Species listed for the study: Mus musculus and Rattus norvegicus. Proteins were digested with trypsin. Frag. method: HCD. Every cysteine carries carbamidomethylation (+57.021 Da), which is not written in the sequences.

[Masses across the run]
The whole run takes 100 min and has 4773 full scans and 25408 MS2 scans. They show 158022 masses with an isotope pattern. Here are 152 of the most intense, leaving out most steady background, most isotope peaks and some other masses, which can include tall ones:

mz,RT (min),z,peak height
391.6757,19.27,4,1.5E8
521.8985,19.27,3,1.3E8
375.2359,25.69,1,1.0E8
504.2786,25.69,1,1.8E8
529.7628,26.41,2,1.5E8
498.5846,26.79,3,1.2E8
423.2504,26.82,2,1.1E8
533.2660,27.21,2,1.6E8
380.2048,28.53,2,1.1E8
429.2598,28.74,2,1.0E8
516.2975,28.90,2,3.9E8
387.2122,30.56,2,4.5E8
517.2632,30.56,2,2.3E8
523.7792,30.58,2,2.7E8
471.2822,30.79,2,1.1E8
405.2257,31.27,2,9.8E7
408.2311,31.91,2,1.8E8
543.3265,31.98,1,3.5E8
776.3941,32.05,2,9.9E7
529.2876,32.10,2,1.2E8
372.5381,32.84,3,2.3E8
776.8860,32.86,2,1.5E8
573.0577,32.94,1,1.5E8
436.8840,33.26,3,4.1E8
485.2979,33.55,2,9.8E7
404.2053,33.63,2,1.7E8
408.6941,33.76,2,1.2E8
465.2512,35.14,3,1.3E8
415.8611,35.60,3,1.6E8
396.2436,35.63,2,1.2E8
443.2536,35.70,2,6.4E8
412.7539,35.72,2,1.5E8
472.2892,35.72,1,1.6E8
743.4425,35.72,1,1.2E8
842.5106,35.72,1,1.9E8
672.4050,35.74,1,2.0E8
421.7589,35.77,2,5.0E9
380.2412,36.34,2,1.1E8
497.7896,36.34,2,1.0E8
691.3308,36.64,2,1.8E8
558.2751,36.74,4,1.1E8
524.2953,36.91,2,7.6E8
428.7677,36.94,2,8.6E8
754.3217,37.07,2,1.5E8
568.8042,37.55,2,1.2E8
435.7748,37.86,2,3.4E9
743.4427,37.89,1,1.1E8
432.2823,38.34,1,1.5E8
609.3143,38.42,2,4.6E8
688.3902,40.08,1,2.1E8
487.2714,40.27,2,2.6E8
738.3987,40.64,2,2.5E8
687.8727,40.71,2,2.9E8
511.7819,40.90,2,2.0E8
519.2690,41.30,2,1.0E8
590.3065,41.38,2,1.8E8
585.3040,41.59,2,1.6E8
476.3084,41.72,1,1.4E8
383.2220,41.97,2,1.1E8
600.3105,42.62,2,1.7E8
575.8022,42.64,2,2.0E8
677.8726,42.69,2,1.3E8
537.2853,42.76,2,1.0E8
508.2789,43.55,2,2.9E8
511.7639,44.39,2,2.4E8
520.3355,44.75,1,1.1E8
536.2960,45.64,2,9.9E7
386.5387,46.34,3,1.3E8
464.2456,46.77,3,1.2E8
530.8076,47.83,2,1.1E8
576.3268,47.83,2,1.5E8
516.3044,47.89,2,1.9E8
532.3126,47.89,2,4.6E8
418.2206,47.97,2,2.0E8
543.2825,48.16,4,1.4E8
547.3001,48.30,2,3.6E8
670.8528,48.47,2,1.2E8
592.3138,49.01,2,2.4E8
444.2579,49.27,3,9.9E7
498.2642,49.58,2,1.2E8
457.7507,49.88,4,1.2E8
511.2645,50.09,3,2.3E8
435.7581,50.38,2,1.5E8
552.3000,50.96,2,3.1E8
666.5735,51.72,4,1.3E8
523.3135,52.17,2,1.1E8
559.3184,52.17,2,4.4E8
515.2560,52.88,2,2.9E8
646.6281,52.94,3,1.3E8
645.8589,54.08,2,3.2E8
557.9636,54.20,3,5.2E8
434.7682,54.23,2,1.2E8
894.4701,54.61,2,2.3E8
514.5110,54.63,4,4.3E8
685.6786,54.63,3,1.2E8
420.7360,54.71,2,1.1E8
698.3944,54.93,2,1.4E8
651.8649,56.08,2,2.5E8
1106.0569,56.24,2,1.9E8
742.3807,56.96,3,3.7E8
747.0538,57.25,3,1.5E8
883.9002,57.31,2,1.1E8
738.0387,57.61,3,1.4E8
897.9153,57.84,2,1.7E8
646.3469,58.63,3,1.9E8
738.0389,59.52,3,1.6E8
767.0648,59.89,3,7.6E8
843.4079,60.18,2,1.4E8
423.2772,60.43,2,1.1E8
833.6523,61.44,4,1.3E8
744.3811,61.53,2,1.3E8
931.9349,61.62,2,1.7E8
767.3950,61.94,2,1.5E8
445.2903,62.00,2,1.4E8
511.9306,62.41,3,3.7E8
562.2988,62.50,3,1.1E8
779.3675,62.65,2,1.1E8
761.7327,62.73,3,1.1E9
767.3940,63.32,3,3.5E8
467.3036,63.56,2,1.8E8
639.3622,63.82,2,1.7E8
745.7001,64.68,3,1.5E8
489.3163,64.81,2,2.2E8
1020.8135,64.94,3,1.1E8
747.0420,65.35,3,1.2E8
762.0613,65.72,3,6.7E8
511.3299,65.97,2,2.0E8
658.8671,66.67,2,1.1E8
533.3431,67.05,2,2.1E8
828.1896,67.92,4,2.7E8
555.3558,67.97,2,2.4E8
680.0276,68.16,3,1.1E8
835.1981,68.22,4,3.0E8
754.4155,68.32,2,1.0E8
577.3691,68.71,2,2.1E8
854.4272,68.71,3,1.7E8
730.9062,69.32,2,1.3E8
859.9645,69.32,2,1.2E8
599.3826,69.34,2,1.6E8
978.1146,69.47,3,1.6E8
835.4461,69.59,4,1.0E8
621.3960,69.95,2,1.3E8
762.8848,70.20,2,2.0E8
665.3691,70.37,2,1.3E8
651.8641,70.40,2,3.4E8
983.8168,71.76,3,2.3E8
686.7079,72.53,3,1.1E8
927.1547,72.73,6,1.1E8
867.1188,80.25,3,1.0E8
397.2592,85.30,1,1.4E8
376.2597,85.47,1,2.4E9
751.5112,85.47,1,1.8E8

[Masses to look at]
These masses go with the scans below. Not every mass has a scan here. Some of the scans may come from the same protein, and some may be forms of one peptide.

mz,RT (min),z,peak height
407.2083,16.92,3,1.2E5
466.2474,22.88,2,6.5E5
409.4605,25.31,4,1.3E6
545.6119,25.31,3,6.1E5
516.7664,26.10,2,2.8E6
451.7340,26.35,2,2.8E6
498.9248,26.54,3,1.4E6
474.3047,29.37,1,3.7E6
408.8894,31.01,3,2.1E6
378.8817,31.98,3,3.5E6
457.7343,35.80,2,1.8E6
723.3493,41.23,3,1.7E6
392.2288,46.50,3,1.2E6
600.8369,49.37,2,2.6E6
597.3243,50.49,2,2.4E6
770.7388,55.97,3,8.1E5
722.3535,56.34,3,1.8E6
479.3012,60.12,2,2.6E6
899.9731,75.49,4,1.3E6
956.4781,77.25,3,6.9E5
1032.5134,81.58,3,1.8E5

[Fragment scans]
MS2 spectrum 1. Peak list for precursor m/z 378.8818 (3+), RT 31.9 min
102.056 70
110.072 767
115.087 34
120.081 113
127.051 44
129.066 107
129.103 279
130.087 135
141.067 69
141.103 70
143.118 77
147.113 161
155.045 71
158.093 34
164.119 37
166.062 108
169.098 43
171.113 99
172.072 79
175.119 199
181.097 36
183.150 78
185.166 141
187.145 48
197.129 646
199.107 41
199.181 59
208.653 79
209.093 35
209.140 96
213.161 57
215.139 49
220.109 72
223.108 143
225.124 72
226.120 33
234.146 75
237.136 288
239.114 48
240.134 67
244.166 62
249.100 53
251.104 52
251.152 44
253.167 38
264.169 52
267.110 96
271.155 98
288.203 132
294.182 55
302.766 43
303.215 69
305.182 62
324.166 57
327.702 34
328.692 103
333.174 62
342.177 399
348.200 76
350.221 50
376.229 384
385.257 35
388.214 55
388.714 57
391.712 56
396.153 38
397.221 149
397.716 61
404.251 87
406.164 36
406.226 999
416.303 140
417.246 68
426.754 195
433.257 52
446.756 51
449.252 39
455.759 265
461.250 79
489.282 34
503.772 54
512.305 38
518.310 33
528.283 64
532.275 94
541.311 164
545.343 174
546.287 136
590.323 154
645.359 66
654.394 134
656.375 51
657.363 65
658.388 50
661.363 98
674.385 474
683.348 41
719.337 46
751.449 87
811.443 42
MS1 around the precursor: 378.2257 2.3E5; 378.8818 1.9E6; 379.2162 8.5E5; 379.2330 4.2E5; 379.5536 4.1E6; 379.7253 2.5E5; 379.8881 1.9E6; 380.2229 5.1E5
Assignments: 147.113 (y1) | 303.215 (y2) | 416.303 (y3) | 208.653 (y3 2+) | 545.343 (y4) | 674.385 (y5) | 811.443 (y6) | 406.226 (y6 2+) | 271.155 (y6 3+) | 455.759 (y7 2+) | 512.305 (y8 2+) | 225.124 (b2) | 461.250 (b4) | 719.337 (b6) | 129.103 (y1-H2O) | 130.087 (y1-NH3) | 264.169 (y4-H2O 2+) | 656.375 (y5-H2O) | 657.363 (y5-NH3) | 328.692 (y5-H2O 2+) | 397.221 (y6-H2O 2+) | 397.716 (y6-NH3 2+) | 446.756 (y7-H2O 2+) | 197.129 (a2) | 433.257 (a4) | 185.166 (internal-LV-CO) | 209.140 (internal-VH-CO) | 213.161 (internal-LV) | 237.136 (internal-VH) | 239.114 (internal-HE-CO) | 249.100 (internal-HE-H2O) | 267.110 (internal-HE) | 350.221 (internal-LVH) | 396.153 (internal-HEE) | 528.283 (internal-EELR) | 102.056 (imm. E) | 110.072 (imm. H)
Candidate sequences:
1) [Gln->pyro-Glu]-QLVHEELRK 0.99
Probable co-eluting peptide: NGITPLHVASK, 3+, precursor 379.55. Ions: 172.072 (b2) | 234.146 (y2) | 305.182 (y3) | 404.251 (y4) | 541.311 (y5) | 654.394 (y6) | 751.449 (y7)

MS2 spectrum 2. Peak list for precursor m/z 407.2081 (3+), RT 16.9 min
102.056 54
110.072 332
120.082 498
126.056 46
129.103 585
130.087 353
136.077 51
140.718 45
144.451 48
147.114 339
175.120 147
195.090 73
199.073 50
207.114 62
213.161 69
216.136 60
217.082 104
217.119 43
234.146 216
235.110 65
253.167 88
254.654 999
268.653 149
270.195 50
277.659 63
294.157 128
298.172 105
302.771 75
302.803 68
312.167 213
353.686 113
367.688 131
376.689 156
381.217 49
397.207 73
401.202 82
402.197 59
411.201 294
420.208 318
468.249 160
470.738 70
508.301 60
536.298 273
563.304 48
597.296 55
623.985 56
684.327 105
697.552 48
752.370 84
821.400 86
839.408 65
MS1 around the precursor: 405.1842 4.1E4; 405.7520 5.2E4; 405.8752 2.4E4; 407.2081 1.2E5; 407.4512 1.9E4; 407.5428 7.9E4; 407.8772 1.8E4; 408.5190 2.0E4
Assignments: 147.114 (y1) | 234.146 (y2) | 381.217 (y3) | 468.249 (y4) | 597.296 (y5) | 684.327 (y6) | 411.201 (y7 2+) | 270.195 (b2) | 536.298 (b4) | 268.653 (b4 2+) | 312.167 (b5 2+) | 752.370 (b6) | 376.689 (b6 2+) | 839.408 (b7) | 420.208 (b7 2+) | 129.103 (y1-H2O) | 130.087 (y1-NH3) | 216.136 (y2-H2O) | 217.119 (y2-NH3) | 402.197 (y7-H2O 2+) | 253.167 (b2-NH3) | 367.688 (b6-H2O 2+) | 821.400 (b7-H2O) | 508.301 (a4) | 401.202 (precursor-H2O 3+) | 199.073 (internal-SE-H2O) | 207.114 (internal-SF-CO) | 217.082 (internal-SE) | 235.110 (internal-SF) | 102.056 (imm. E) | 110.072 (imm. H) | 120.082 (imm. F)
Candidate sequences:
1) LREHSESFSK 0.99

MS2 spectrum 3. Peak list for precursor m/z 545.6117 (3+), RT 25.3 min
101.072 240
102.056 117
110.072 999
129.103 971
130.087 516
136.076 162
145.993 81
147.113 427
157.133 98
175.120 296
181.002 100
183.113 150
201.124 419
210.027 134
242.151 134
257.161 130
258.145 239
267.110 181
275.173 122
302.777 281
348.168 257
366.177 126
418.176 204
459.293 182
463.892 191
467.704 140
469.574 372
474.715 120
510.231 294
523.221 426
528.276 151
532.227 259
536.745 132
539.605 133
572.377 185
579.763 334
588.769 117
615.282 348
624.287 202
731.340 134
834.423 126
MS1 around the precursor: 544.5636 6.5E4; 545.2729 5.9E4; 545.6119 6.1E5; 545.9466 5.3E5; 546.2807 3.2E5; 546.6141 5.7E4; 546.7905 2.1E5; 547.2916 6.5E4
Assignments: 147.113 (y1) | 275.173 (y2) | 459.293 (y4) | 572.377 (y5) | 469.574 (y12 3+) | 366.177 (b3) | 532.227 (b9 2+) | 588.769 (b10 2+) | 624.287 (b11 2+) | 129.103 (y1-H2O) | 130.087 (y1-NH3) | 257.161 (y2-H2O) | 258.145 (y2-NH3) | 348.168 (b3-H2O) | 523.221 (b9-H2O 2+) | 579.763 (b10-H2O 2+) | 615.282 (b11-H2O 2+) | 102.056 (a1) | 201.124 (a2) | 539.605 (precursor-H2O 3+) | 242.151 (internal-QL) | 267.110 (internal-HE) | 101.072 (imm. Q) | 110.072 (imm. H)
Candidate sequences:
1) EVHESESHQLALQK 0.90

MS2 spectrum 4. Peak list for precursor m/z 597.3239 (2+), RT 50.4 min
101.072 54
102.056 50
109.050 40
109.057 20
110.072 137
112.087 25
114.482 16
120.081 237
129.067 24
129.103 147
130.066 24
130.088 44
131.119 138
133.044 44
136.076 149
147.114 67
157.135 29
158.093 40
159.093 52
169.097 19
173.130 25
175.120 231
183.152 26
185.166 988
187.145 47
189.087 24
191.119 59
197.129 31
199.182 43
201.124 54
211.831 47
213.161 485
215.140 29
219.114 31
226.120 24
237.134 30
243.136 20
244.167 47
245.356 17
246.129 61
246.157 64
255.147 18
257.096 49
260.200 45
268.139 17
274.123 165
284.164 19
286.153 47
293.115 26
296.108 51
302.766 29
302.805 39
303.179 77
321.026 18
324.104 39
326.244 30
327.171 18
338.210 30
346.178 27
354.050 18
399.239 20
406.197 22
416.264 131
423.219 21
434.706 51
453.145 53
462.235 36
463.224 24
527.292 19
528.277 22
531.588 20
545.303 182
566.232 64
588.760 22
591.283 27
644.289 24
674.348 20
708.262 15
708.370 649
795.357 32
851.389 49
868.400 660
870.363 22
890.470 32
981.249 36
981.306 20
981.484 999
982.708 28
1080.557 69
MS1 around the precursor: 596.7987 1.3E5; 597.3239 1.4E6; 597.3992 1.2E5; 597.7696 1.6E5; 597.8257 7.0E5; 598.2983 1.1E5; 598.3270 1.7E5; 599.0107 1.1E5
Assignments: 175.120 (y1) | 303.179 (y2) | 416.264 (y3) | 545.303 (y4) | 708.370 (y5) | 868.400 (y6) | 434.706 (y6 2+) | 981.484 (y7) | 1080.557 (y8) | 213.161 (b2) | 326.244 (b3) | 158.093 (y1-NH3) | 286.153 (y2-NH3) | 399.239 (y3-NH3) | 527.292 (y4-H2O) | 528.277 (y4-NH3) | 346.178 (y5-NH3 2+) | 185.166 (a2) | 215.140 (internal-EI-CO) | 243.136 (internal-EI) | 246.129 (internal-LC-CO) | 274.123 (internal-LC) | 293.115 (internal-YE) | 296.108 (internal-CY-CO) | 324.104 (internal-CY) | 406.197 (internal-YEI) | 453.145 (internal-CYE) | 566.232 (internal-LCYE) | 101.072 (imm. Q) | 102.056 (imm. E) | 112.087 (imm. R-NH3) | 133.044 (imm. C(cam)) | 136.076 (imm. Y)
Candidate sequences:
1) LVLCYEIQR 0.99

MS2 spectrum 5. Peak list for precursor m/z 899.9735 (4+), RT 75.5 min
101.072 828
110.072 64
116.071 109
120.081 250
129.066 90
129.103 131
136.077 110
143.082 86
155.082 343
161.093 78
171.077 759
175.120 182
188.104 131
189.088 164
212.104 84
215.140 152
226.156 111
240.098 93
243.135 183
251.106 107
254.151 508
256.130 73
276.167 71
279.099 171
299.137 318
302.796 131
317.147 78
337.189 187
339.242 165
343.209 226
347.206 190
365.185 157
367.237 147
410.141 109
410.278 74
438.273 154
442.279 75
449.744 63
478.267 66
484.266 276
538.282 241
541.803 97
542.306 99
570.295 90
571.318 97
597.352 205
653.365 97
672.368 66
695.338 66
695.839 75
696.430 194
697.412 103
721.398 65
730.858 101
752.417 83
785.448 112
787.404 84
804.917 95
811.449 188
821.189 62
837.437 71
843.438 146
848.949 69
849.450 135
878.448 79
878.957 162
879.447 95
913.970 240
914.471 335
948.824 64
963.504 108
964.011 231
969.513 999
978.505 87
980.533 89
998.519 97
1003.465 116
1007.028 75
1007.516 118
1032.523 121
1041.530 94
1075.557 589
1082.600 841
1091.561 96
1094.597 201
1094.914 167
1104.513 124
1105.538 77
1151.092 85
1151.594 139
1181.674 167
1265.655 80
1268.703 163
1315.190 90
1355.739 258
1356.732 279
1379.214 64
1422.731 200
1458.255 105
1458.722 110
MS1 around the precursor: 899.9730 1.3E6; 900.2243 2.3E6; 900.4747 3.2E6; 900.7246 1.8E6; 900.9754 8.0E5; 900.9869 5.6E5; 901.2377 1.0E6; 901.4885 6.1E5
Assignments: 175.120 (y1) | 276.167 (y2) | 347.206 (y3) | 484.266 (y4) | 597.352 (y5) | 696.430 (y6) | 811.449 (y7) | 449.744 (y8 2+) | 1082.600 (y10) | 541.803 (y10 2+) | 1268.703 (y12) | 1355.739 (y13) | 1151.092 (y21 2+) | 189.088 (b2) | 317.147 (b3) | 570.295 (b6) | 969.513 (b10) | 1181.674 (b12) | 1007.516 (y19-H2O 2+) | 171.077 (b2-H2O) | 299.137 (b3-H2O) | 161.093 (a2) | 254.151 (internal-PGV) | 367.237 (internal-PGVI) | 438.273 (internal-PGVIA) | 101.072 (imm. Q) | 110.072 (imm. H) | 120.081 (imm. F) | 542.306 (y10 2+ iso1) | 1151.594 (y21 2+ iso1) | 1356.732 (y13 iso1)
Candidate sequences:
1) STQPGVIASQVLDLRDDEFAVSSVLASDVIHATR 0.60
2) STQPGVVASQVLDLRDEEFAVSSVLASDVIHATR 0.30

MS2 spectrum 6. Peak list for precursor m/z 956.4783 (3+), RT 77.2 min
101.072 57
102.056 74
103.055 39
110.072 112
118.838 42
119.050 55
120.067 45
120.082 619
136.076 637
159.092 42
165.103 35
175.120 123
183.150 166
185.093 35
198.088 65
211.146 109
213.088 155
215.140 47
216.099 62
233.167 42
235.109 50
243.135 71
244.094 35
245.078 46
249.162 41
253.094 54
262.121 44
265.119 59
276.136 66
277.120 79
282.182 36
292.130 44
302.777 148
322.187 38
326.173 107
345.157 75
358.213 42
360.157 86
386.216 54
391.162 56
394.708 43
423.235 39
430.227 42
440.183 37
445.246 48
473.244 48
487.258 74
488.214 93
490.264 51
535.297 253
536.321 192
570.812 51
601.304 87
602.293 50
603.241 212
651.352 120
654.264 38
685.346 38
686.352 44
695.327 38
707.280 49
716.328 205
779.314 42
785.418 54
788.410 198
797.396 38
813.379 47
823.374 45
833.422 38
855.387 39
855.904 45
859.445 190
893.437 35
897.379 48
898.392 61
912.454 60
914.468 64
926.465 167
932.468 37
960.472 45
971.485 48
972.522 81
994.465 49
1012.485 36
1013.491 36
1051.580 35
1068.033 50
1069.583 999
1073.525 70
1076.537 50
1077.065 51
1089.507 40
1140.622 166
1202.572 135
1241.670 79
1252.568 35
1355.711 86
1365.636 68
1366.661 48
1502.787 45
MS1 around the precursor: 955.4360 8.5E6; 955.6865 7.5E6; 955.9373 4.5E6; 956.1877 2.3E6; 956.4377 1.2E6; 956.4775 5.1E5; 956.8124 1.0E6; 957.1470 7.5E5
Assignments: 175.120 (y1) | 322.187 (y2) | 423.235 (y3) | 536.321 (y4) | 651.352 (y5) | 788.410 (y6) | 394.708 (y6 2+) | 859.445 (y7) | 430.227 (y7 2+) | 972.522 (y8) | 1069.583 (y9) | 535.297 (y9 2+) | 1140.622 (y10) | 570.812 (y10 2+) | 1241.670 (y11) | 1355.711 (y12) | 1502.787 (y13) | 833.422 (y14 2+) | 971.485 (y16 2+) | 1076.537 (y18 2+) | 211.146 (b2) | 326.173 (b3) | 473.244 (b4) | 601.304 (b5) | 716.328 (b6) | 813.379 (b7) | 926.465 (b8) | 1073.525 (b9) | 1202.572 (b10) | 1365.636 (b11) | 1051.580 (y9-H2O) | 1068.033 (y18-NH3 2+) | 183.150 (a2) | 445.246 (a4) | 185.093 (internal-PD-CO) | 198.088 (internal-NT-H2O) | 213.088 (internal-PD) | 215.140 (internal-LT) | 216.099 (internal-NT) | 244.094 (internal-QD) | 253.094 (internal-HD) | 262.121 (internal-FN) | 276.136 (internal-FQ) | 277.120 (internal-FE) | 282.182 (internal-APL) | 358.213 (internal-PIF) | 360.157 (internal-PDF) | 391.162 (internal-DFQ) | 440.183 (internal-FEY) | 487.258 (internal-PIFE) | 488.214 (internal-PDFQ) | 603.241 (internal-PDFQD) | 101.072 (imm. Q) | 102.056 (imm. E) | 110.072 (imm. H) | 120.082 (imm. F) | 136.076 (imm. Y)
Candidate sequences:
1) LPDFQDPIFEYFNTAPLAHDLTFR 0.98

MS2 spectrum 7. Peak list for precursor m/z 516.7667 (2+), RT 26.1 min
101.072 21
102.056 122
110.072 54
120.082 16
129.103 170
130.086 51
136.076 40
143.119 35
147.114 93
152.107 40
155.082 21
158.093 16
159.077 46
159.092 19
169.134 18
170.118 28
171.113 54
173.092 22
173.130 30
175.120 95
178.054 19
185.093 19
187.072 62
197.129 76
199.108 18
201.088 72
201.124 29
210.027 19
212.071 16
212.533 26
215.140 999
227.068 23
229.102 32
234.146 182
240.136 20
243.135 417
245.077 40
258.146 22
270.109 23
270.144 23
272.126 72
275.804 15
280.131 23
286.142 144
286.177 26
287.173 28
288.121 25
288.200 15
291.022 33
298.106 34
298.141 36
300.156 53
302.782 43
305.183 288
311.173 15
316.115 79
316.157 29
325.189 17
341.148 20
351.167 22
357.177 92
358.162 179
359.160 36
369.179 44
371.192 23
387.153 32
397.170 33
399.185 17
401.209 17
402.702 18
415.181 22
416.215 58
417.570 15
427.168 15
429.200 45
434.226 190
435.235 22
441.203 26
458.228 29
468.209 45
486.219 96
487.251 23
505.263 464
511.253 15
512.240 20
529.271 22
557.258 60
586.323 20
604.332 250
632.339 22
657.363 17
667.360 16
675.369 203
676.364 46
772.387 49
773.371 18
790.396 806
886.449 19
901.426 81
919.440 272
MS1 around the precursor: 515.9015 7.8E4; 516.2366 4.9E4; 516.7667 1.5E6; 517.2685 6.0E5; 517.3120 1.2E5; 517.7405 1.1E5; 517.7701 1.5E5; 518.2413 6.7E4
Assignments: 147.114 (y1) | 234.146 (y2) | 305.183 (y3) | 434.226 (y4) | 505.263 (y5) | 604.332 (y6) | 675.369 (y7) | 790.396 (y8) | 919.440 (y9) | 243.135 (b2) | 358.162 (b3) | 429.200 (b4) | 129.103 (y1-H2O) | 130.086 (y1-NH3) | 287.173 (y3-H2O) | 416.215 (y4-H2O) | 487.251 (y5-H2O) | 586.323 (y6-H2O) | 657.363 (y7-H2O) | 772.387 (y8-H2O) | 773.371 (y8-NH3) | 901.426 (y9-H2O) | 215.140 (a2) | 143.119 (internal-AV-CO) | 159.077 (internal-AS) | 171.113 (internal-AV) | 173.092 (internal-AE-CO) | 187.072 (internal-DA) | 201.088 (internal-AE) | 227.068 (internal-ED-H2O) | 245.077 (internal-ED) | 270.109 (internal-EAS-H2O) | 272.126 (internal-AEA) | 286.142 (internal-DAV) | 288.121 (internal-EAS) | 298.106 (internal-EDA-H2O) | 300.156 (internal-VAE) | 316.115 (internal-EDA) | 357.177 (internal-DAVA) | 359.160 (internal-AEAS) | 371.192 (internal-AVAE) | 415.181 (internal-EDAV) | 102.056 (imm. E)
Candidate sequences:
1) LEDAVAEASK 0.99

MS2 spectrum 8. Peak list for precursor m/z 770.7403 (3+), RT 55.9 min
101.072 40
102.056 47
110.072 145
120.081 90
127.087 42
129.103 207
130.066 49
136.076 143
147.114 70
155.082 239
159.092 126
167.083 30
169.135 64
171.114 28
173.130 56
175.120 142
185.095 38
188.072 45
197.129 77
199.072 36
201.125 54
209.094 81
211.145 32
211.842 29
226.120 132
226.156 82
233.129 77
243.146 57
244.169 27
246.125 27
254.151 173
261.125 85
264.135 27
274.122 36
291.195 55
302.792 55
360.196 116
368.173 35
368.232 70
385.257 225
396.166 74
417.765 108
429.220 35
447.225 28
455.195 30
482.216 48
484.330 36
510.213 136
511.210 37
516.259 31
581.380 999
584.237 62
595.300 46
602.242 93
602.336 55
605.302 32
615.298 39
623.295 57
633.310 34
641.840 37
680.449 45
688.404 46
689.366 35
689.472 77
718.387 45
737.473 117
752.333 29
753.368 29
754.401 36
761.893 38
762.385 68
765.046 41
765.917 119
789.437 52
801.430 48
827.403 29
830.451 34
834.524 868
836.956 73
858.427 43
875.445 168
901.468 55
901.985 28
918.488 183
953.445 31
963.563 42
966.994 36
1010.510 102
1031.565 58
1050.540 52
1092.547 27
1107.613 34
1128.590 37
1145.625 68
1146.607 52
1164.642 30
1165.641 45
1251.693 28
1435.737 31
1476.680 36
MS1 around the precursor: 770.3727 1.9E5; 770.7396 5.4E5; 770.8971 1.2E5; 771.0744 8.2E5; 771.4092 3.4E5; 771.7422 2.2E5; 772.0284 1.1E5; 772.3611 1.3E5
Assignments: 175.120 (y1) | 385.257 (y3) | 484.330 (y4) | 581.380 (y5) | 291.195 (y5 2+) | 680.449 (y6) | 737.473 (y7) | 834.524 (y8) | 417.765 (y8 2+) | 963.563 (y9) | 1107.613 (y11) | 1164.642 (y12) | 1251.693 (y13) | 718.387 (y15 2+) | 243.146 (b2) | 602.336 (b5) | 689.366 (b6) | 875.445 (b7) | 1476.680 (b14) | 368.232 (y3-NH3) | 226.120 (b2-NH3) | 858.427 (b7-NH3) | 429.220 (b7-H2O 2+) | 127.087 (internal-PG-CO) | 155.082 (internal-PG) | 167.083 (internal-PS-H2O) | 169.135 (internal-VP-CO) | 185.095 (internal-PS) | 197.129 (internal-VP) | 211.145 (internal-PL) | 226.156 (internal-KP) | 233.129 (internal-PY-CO) | 246.125 (internal-SW-CO) | 254.151 (internal-PGV) | 261.125 (internal-PY) | 274.122 (internal-SW) | 360.196 (internal-PYV) | 447.225 (internal-PYVS) | 633.310 (internal-PYVSW) | 102.056 (imm. E) | 136.076 (imm. Y) | 159.092 (imm. W)
Candidate sequences:
1) NKPYVSWPSSGGSEPGVPVPLR 0.99

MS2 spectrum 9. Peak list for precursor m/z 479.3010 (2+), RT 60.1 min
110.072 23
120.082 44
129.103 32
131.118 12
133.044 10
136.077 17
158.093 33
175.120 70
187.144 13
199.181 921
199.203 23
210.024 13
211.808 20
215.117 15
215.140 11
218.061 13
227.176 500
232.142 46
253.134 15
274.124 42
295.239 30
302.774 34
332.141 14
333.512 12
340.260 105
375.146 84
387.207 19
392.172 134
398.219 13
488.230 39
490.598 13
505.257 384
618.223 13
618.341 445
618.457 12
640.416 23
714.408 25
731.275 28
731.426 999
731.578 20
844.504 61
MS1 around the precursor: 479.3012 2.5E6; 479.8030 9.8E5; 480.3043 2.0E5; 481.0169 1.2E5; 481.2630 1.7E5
Assignments: 175.120 (y1) | 232.142 (y2) | 392.172 (y3) | 505.257 (y4) | 253.134 (y4 2+) | 618.341 (y5) | 731.426 (y6) | 844.504 (y7) | 227.176 (b2) | 340.260 (b3) | 158.093 (y1-NH3) | 215.117 (y2-NH3) | 375.146 (y3-NH3) | 488.230 (y4-NH3) | 199.181 (a2) | 218.061 (internal-CG) | 274.124 (internal-LC) | 387.207 (internal-LLC) | 133.044 (imm. C(cam))
Candidate sequences:
1) LILLLCGR 0.99

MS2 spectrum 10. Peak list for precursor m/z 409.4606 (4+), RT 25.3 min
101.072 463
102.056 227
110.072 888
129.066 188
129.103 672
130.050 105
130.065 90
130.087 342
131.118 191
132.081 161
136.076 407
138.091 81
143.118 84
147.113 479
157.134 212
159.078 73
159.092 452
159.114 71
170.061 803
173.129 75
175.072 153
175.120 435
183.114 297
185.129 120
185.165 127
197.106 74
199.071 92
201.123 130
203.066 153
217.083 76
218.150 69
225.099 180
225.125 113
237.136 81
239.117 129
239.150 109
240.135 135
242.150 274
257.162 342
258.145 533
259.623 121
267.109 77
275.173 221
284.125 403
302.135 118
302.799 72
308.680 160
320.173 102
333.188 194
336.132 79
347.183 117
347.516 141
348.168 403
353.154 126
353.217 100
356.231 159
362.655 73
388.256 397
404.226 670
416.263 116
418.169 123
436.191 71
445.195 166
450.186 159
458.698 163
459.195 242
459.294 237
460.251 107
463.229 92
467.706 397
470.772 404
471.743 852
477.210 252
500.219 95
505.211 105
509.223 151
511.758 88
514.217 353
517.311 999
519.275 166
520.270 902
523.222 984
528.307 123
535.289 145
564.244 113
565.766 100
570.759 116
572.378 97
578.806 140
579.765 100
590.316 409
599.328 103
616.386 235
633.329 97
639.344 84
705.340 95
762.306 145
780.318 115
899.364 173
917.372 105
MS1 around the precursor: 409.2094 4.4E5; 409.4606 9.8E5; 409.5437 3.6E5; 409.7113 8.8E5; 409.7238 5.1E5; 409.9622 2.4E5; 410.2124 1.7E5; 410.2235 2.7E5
Same neutral mass as scan 3, at another charge and at about the same time. Recurring here: scan 3's y1, y2, y4 and y5.
Assignments: 147.113 (y1) | 275.173 (y2) | 138.091 (y2 2+) | 388.256 (y3) | 459.294 (y4) | 572.378 (y5) | 129.103 (y1-H2O) | 130.087 (y1-NH3) | 257.162 (y2-H2O) | 258.145 (y2-NH3) | 348.168 (b3-H2O) | 477.210 (b4-H2O) | 564.244 (b5-H2O) | 780.318 (b7-H2O) | 917.372 (b8-H2O) | 459.195 (b8-H2O 2+) | 523.222 (b9-H2O 2+) | 579.765 (b10-H2O 2+) | 102.056 (a1) | 201.123 (a2) | 101.072 (imm. Q) | 110.072 (imm. H)
Candidate sequences:
1) EVHESESHQLALQK 0.90

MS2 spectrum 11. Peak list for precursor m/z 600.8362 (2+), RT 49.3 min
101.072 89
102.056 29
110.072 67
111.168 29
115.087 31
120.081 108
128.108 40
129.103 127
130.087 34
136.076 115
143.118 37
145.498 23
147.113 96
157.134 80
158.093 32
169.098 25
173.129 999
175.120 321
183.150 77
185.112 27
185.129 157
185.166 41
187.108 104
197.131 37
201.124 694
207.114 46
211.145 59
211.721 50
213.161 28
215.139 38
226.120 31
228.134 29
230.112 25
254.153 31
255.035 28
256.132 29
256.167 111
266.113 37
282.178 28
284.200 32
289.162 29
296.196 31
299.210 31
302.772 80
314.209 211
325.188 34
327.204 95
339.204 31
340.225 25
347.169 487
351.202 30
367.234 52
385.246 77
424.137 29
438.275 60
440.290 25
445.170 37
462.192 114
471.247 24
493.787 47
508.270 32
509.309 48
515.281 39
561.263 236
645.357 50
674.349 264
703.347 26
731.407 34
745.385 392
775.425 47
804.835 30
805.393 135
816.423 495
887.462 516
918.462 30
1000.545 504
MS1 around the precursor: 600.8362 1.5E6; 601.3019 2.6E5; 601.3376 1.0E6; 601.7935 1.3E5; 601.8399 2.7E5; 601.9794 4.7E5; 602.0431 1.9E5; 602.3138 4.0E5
Assignments: 175.120 (y1) | 347.169 (y3) | 462.192 (y4) | 561.263 (y5) | 674.349 (y6) | 745.385 (y7) | 816.423 (y8) | 887.462 (y9) | 1000.545 (y10) | 201.124 (b2) | 314.209 (b3) | 385.246 (b4) | 158.093 (y1-NH3) | 445.170 (y4-NH3) | 296.196 (b3-H2O) | 367.234 (b4-H2O) | 438.275 (b5-H2O) | 509.309 (b6-H2O) | 173.129 (a2) | 157.134 (internal-LA-CO) | 185.129 (internal-LA) | 185.166 (internal-VL-CO) | 213.161 (internal-VL) | 256.167 (internal-LAA) | 284.200 (internal-VLA) | 327.204 (internal-LAAA)
Candidate sequences:
1) TVLAAAIVDGDR 0.99

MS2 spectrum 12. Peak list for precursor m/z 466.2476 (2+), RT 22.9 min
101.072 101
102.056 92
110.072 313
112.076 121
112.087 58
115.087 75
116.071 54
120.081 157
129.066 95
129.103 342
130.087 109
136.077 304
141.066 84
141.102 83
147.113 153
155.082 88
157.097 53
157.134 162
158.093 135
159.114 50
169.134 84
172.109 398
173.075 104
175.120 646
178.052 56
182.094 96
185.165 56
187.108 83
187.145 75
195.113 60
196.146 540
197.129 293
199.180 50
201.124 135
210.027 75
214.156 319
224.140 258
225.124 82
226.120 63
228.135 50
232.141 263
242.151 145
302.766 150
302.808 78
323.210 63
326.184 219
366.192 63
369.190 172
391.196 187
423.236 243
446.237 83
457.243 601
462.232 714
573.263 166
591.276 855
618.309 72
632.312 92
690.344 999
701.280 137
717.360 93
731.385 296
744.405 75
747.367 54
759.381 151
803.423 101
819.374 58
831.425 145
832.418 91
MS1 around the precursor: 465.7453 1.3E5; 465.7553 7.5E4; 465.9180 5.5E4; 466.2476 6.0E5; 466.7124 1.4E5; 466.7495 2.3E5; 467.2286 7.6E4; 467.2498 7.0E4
Assignments: 175.120 (y1) | 391.196 (y3) | 462.232 (y4) | 591.276 (y5) | 690.344 (y6) | 803.423 (y7) | 242.151 (b2) | 158.093 (y1-NH3) | 573.263 (y5-H2O) | 224.140 (b2-H2O) | 225.124 (b2-NH3) | 323.210 (b3-H2O) | 101.072 (a1) | 214.156 (a2) | 457.243 (precursor-H2O 2+) | 102.056 (imm. E) | 112.087 (imm. R-NH3)
Candidate sequences:
1) QLVEASER 0.99

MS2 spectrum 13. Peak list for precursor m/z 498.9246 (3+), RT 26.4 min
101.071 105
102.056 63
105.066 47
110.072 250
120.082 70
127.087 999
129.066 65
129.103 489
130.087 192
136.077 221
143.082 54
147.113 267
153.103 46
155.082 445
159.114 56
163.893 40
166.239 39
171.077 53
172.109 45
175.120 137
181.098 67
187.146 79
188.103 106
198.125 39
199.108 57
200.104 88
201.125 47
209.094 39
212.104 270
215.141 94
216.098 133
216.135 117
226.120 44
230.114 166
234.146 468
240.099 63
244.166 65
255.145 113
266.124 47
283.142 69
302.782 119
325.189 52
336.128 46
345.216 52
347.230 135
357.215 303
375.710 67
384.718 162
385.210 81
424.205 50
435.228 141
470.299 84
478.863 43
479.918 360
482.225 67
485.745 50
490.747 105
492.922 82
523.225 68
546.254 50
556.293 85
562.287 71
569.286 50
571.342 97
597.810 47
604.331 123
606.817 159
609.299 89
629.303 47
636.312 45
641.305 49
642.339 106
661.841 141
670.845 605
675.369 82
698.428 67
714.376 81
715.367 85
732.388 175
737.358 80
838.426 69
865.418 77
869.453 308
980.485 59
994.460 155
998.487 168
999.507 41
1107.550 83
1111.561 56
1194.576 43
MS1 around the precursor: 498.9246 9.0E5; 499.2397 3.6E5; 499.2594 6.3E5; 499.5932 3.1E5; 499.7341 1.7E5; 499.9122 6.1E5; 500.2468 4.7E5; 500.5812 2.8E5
Assignments: 147.113 (y1) | 234.146 (y2) | 347.230 (y3) | 604.331 (y5) | 732.388 (y6) | 869.453 (y7) | 435.228 (y7 2+) | 998.487 (y8) | 556.293 (y9 2+) | 606.817 (y10 2+) | 642.339 (y11 2+) | 670.845 (y12 2+) | 479.918 (y13 3+) | 155.082 (b2) | 212.104 (b3) | 283.142 (b4) | 129.103 (y1-H2O) | 130.087 (y1-NH3) | 216.135 (y2-H2O) | 714.376 (y6-H2O) | 715.367 (y6-NH3) | 980.485 (y8-H2O) | 490.747 (y8-H2O 2+) | 597.810 (y10-H2O 2+) | 661.841 (y12-H2O 2+) | 127.087 (a2) | 255.145 (a4) | 492.922 (precursor-H2O 3+) | 129.066 (internal-GA) | 187.146 (internal-TL-CO) | 201.125 (internal-IS) | 215.141 (internal-TL) | 226.120 (internal-PGA) | 230.114 (internal-GAT) | 266.124 (internal-HQ) | 523.225 (internal-EHQQ) | 101.071 (imm. Q) | 102.056 (imm. E) | 110.072 (imm. H)
Candidate sequences:
1) GPGATLEHQQEISK 0.99

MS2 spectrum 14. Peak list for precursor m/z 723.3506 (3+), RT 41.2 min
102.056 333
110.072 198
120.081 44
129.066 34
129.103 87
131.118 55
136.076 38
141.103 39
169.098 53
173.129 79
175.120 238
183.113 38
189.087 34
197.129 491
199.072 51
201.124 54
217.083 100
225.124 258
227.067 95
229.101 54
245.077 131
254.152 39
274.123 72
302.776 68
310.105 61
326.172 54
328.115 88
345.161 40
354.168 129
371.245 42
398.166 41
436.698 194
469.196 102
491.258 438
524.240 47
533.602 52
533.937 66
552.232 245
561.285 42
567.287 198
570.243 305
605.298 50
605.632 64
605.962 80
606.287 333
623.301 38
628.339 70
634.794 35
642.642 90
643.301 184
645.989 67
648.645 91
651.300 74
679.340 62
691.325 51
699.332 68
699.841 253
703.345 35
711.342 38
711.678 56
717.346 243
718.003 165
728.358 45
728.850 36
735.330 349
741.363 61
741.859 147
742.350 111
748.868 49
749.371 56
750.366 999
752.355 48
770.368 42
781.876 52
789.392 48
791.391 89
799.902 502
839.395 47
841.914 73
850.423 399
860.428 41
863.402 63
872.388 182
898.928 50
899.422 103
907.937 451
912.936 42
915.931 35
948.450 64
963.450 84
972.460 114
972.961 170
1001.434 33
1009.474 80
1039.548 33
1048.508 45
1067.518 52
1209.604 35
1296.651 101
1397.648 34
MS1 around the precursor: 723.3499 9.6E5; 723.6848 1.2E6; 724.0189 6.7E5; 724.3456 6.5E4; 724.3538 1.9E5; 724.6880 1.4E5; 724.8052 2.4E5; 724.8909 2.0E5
Assignments: 175.120 (y1) | 491.258 (y4) | 606.287 (y5) | 735.330 (y6) | 872.388 (y7) | 436.698 (y7 2+) | 1001.434 (y8) | 643.301 (y10 2+) | 699.841 (y11 2+) | 750.366 (y12 2+) | 799.902 (y13 2+) | 850.423 (y14 2+) | 907.937 (y15 2+) | 605.632 (y15 3+) | 972.460 (y16 2+) | 648.645 (y16 3+) | 225.124 (b2) | 354.168 (b3) | 469.196 (b4) | 570.243 (b5) | 770.368 (b7) | 1039.548 (b9) | 1296.651 (b11) | 781.876 (b13 2+) | 839.395 (b14 2+) | 634.794 (y10-NH3 2+) | 691.325 (y11-NH3 2+) | 741.363 (y12-H2O 2+) | 741.859 (y12-NH3 2+) | 791.391 (y13-NH3 2+) | 841.914 (y14-NH3 2+) | 898.928 (y15-H2O 2+) | 899.422 (y15-NH3 2+) | 963.450 (y16-H2O 2+) | 552.232 (b5-H2O) | 651.300 (b6-H2O) | 752.355 (b7-H2O) | 197.129 (a2) | 326.172 (a3) | 173.129 (internal-TV-CO) | 183.113 (internal-TV-H2O) | 189.087 (internal-ST) | 199.072 (internal-DT-H2O) | 201.124 (internal-TV) | 217.083 (internal-DT) | 227.067 (internal-ED-H2O) | 245.077 (internal-ED) | 371.245 (internal-TLR) | 102.056 (imm. E) | 110.072 (imm. H) | 605.962 (y15 3+ iso1) | 972.961 (y16 2+ iso1)
Candidate sequences:
1) [Gln->pyro-Glu]-QLEDTVTLRQEHEDSTQR 0.99

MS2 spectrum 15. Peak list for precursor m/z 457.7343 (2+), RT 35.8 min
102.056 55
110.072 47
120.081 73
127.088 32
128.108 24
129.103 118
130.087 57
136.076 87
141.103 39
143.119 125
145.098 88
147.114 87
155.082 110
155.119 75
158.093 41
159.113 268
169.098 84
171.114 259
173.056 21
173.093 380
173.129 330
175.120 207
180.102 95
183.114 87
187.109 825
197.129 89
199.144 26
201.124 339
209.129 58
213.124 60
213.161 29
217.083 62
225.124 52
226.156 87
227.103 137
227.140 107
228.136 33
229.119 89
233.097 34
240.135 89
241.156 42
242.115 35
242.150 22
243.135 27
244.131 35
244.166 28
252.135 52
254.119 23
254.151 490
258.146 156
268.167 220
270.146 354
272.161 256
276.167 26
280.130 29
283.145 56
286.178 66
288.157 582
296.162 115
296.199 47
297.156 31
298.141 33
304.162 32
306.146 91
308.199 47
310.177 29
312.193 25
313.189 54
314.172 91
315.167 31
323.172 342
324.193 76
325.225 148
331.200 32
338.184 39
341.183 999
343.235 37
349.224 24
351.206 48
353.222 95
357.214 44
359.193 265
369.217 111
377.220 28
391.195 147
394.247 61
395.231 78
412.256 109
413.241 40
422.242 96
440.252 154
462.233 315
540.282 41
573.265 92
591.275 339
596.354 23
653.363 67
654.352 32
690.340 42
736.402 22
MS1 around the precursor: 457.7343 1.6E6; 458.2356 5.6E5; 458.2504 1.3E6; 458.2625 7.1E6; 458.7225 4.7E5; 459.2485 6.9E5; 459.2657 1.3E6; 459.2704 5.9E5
Compared with scan 12, the neutral mass is about 17.03 Da lighter. The peaks in common include that scan's y1, y3, y4, y5 and y6. Moved by the same mass: scan 12's b2 to 225.124.
Assignments: 175.120 (y1) | 304.162 (y2) | 391.195 (y3) | 462.233 (y4) | 591.275 (y5) | 690.340 (y6) | 225.124 (b2) | 324.193 (b3) | 158.093 (y1-NH3) | 573.265 (y5-H2O) | 197.129 (a2) | 296.199 (a3) | 102.056 (imm. E)
Candidate sequences:
1) [Gln->pyro-Glu]-QLVEASER 0.90

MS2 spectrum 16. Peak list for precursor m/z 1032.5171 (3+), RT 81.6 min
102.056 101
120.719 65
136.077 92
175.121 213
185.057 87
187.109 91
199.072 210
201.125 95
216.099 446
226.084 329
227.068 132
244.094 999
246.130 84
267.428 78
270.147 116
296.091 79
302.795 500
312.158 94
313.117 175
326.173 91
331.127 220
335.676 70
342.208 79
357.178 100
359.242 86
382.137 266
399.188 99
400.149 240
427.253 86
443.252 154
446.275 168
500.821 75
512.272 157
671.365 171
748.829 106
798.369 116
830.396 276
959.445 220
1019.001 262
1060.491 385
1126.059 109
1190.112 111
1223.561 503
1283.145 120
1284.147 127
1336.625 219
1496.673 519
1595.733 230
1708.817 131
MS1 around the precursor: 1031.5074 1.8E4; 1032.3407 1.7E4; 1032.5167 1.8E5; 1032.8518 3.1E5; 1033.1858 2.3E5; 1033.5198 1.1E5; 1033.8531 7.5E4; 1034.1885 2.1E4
Assignments: 175.121 (y1) | 359.242 (y3) | 446.275 (y4) | 830.396 (y7) | 959.445 (y8) | 1060.491 (y9) | 1223.561 (y10) | 1336.625 (y11) | 1496.673 (y12) | 748.829 (y12 2+) | 1595.733 (y13) | 798.369 (y13 2+) | 1708.817 (y14) | 1190.112 (y20 2+) | 1283.145 (y22 2+) | 244.094 (b2) | 331.127 (b3) | 342.208 (y3-NH3) | 226.084 (b2-H2O) | 227.068 (b2-NH3) | 313.117 (b3-H2O) | 400.149 (b4-H2O) | 216.099 (a2) | 187.109 (internal-SV) | 201.125 (internal-SL) | 443.252 (internal-VETL) | 102.056 (imm. E) | 136.077 (imm. Y)
Candidate sequences:
1) NESSLSVETLLDVLVCLYTECSHSALR 0.90

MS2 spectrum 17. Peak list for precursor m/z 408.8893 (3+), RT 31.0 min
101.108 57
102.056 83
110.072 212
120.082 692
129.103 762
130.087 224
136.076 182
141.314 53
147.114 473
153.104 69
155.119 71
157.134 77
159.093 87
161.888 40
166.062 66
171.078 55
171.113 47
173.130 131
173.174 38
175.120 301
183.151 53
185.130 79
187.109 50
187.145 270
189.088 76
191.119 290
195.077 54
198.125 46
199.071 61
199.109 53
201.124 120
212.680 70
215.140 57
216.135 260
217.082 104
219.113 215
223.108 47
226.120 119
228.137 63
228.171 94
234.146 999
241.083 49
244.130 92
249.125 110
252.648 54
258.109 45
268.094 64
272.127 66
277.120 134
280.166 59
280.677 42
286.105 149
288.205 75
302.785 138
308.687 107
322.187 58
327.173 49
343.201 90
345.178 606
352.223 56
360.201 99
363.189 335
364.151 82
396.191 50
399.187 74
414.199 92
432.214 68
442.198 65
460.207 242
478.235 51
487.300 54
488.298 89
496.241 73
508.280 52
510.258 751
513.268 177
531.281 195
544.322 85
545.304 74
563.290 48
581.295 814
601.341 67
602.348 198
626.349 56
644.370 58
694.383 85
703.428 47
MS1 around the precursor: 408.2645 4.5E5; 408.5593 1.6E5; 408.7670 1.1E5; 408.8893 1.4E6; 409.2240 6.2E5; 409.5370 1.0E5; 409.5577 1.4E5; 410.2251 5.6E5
Assignments: 147.114 (y1) | 234.146 (y2) | 363.189 (y3) | 510.258 (y4) | 581.295 (y5) | 694.383 (y6) | 563.290 (y10 2+) | 228.171 (b2) | 343.201 (b3) | 531.281 (b5) | 644.370 (b6) | 129.103 (y1-H2O) | 130.087 (y1-NH3) | 216.135 (y2-H2O) | 345.178 (y3-H2O) | 513.268 (b5-H2O) | 626.349 (b6-H2O) | 157.134 (internal-LA-CO) | 171.078 (internal-TS-H2O) | 173.130 (internal-SL-CO) | 185.130 (internal-LA) | 189.088 (internal-TS) | 191.119 (internal-AF-CO) | 199.071 (internal-DT-H2O) | 201.124 (internal-SL) | 217.082 (internal-DT) | 219.113 (internal-AF) | 244.130 (internal-KD) | 249.125 (internal-FE-CO) | 277.120 (internal-FE) | 364.151 (internal-FES) | 432.214 (internal-KDTS) | 101.108 (imm. K) | 102.056 (imm. E) | 120.082 (imm. F)
Candidate sequences:
1) VKDTSLAFESK 0.99

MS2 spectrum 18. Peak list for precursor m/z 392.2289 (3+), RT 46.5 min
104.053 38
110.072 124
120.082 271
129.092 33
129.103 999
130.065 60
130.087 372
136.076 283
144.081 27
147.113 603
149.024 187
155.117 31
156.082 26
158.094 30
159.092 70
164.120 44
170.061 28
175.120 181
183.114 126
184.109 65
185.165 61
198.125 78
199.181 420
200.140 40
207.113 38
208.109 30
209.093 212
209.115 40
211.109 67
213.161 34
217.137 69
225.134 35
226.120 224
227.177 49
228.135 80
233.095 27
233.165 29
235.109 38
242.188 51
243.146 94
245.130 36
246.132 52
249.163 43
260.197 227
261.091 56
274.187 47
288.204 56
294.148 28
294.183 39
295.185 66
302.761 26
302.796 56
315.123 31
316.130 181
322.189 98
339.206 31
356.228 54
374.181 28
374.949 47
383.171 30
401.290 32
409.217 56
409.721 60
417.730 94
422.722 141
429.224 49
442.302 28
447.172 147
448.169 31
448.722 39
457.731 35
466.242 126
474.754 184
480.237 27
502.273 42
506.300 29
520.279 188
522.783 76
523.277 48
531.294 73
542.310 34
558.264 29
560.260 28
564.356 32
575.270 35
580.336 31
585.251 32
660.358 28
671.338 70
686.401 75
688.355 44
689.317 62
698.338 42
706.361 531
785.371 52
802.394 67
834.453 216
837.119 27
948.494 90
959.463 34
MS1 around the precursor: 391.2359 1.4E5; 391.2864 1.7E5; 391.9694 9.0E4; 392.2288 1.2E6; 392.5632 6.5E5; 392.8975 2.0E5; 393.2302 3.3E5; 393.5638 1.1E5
Assignments: 147.113 (y1) | 260.197 (y2) | 520.279 (y4) | 706.361 (y5) | 834.453 (y6) | 417.730 (y6 2+) | 948.494 (y7) | 474.754 (y7 2+) | 531.294 (y8 2+) | 227.177 (b2) | 129.103 (y1-H2O) | 130.087 (y1-NH3) | 242.188 (y2-H2O) | 502.273 (y4-H2O) | 688.355 (y5-H2O) | 409.217 (y6-NH3 2+) | 466.242 (y7-NH3 2+) | 522.783 (y8-NH3 2+) | 199.181 (a2) | 356.228 (internal-LNK) | 429.224 (internal-NKW) | 447.172 (internal-WEM) | 542.310 (internal-LNKW) | 558.264 (internal-NKWE) | 104.053 (imm. M) | 159.092 (imm. W) | 409.721 (y6-NH3 2+ iso1)
Candidate sequences:
1) ILNKWEMLK 0.99

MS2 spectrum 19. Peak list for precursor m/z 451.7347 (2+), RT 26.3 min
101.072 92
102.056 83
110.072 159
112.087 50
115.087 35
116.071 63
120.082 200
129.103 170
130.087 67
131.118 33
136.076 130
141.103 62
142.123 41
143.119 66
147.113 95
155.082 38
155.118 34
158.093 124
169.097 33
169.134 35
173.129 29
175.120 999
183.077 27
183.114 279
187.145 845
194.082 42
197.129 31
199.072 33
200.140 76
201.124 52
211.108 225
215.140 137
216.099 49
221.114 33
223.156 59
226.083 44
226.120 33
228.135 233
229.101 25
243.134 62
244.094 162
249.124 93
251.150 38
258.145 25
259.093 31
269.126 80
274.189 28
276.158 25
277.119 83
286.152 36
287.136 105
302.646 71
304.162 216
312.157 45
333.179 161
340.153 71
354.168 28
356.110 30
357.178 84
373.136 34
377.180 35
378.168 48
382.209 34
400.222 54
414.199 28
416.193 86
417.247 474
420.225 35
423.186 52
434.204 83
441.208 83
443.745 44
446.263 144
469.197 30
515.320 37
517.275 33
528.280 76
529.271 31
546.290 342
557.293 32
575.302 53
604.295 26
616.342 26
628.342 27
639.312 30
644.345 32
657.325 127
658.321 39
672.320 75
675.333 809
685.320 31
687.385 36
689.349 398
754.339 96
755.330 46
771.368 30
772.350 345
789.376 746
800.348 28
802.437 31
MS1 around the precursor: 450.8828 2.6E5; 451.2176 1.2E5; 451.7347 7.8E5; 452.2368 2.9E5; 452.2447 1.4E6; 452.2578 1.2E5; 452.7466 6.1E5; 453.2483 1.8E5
Assignments: 175.120 (y1) | 304.162 (y2) | 417.247 (y3) | 546.290 (y4) | 675.333 (y5) | 789.376 (y6) | 228.135 (b2) | 357.178 (b3) | 158.093 (y1-NH3) | 286.152 (y2-H2O) | 287.136 (y2-NH3) | 400.222 (y3-NH3) | 528.280 (y4-H2O) | 657.325 (y5-H2O) | 771.368 (y6-H2O) | 772.350 (y6-NH3) | 211.108 (b2-NH3) | 340.153 (b3-NH3) | 469.197 (b4-NH3) | 200.140 (a2) | 216.099 (internal-NE-CO) | 226.083 (internal-NE-H2O) | 243.134 (internal-EL) | 244.094 (internal-NE) | 259.093 (internal-EE) | 373.136 (internal-NEE) | 102.056 (imm. E) | 112.087 (imm. R-NH3)
Candidate sequences:
1) LNEELER 0.70
2) INEEIER 0.25
Probable co-eluting peptide: TINELGEK, 2+, precursor 452.24. Ions: 147.113 (y1) | 215.140 (b2) | 276.158 (y2) | 333.179 (y3) | 446.263 (y4) | 575.302 (y5) | 689.349 (y6) | 802.437 (y7)

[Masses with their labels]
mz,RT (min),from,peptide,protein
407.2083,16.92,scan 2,LREHSESFSK,Cdc42bpb
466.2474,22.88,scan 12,QLVEASER,Cdc42bpb
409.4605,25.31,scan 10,EVHESESHQLALQK,Cdc42bpb
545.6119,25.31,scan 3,EVHESESHQLALQK,Cdc42bpb
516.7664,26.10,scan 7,LEDAVAEASK,Cdc42bpb
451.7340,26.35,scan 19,LNEELER (I or L uncertain),Cdc42bpb (or a close relative)
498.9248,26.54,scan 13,GPGATLEHQQEISK,Cdc42bpb
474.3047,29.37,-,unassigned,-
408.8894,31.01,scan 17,VKDTSLAFESK,Cdc42bpb
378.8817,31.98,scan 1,[Gln->pyro-Glu]-QLVHEELRK,Cdc42bpb
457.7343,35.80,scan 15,[Gln->pyro-Glu]-QLVEASER,Cdc42bpb
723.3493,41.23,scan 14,[Gln->pyro-Glu]-QLEDTVTLRQEHEDSTQR,Cdc42bpb
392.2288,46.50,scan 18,ILNKWEMLK,Cdc42bpb (or a close relative)
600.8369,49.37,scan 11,TVLAAAIVDGDR,Cdc42bpb
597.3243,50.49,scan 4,LVLCYEIQR,Cdc42bpb
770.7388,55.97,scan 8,NKPYVSWPSSGGSEPGVPVPLR,Cdc42bpb
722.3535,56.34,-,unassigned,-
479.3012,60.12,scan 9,LILLLCGR,Cdc42bpb
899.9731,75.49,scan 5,STQPGVIASQVLDLRDDEFAVSSVLASDVIHATR (uncertain),"Cdc42bpb, if the peptide is right"
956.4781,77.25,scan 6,LPDFQDPIFEYFNTAPLAHDLTFR,Cdc42bpb
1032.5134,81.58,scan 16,NESSLSVETLLDVLVCLYTECSHSALR,Cdc42bpb

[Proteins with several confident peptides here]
- Scans 1, 2, 3, 4, 6, 7, 8, 9, 10, 11, 12, 13, 14, 15, 16, 17, 18 and 19: 16 peptides of Serine/threonine-protein kinase MRCK beta (Cdc42bpb, Q7TT49, Rattus norvegicus). These scans cover residues 21-47, 106-114, 490-496, 510-527, 548-555, 633-642, 646-655, 672-685, 718-731, 891-910, 944-967, 1243-1254, 1293-1300, 1353-1361 and 1637-1658 of its 1713 residues. 2 of the peptides could also come from a close relative. Scan 5 may belong here too.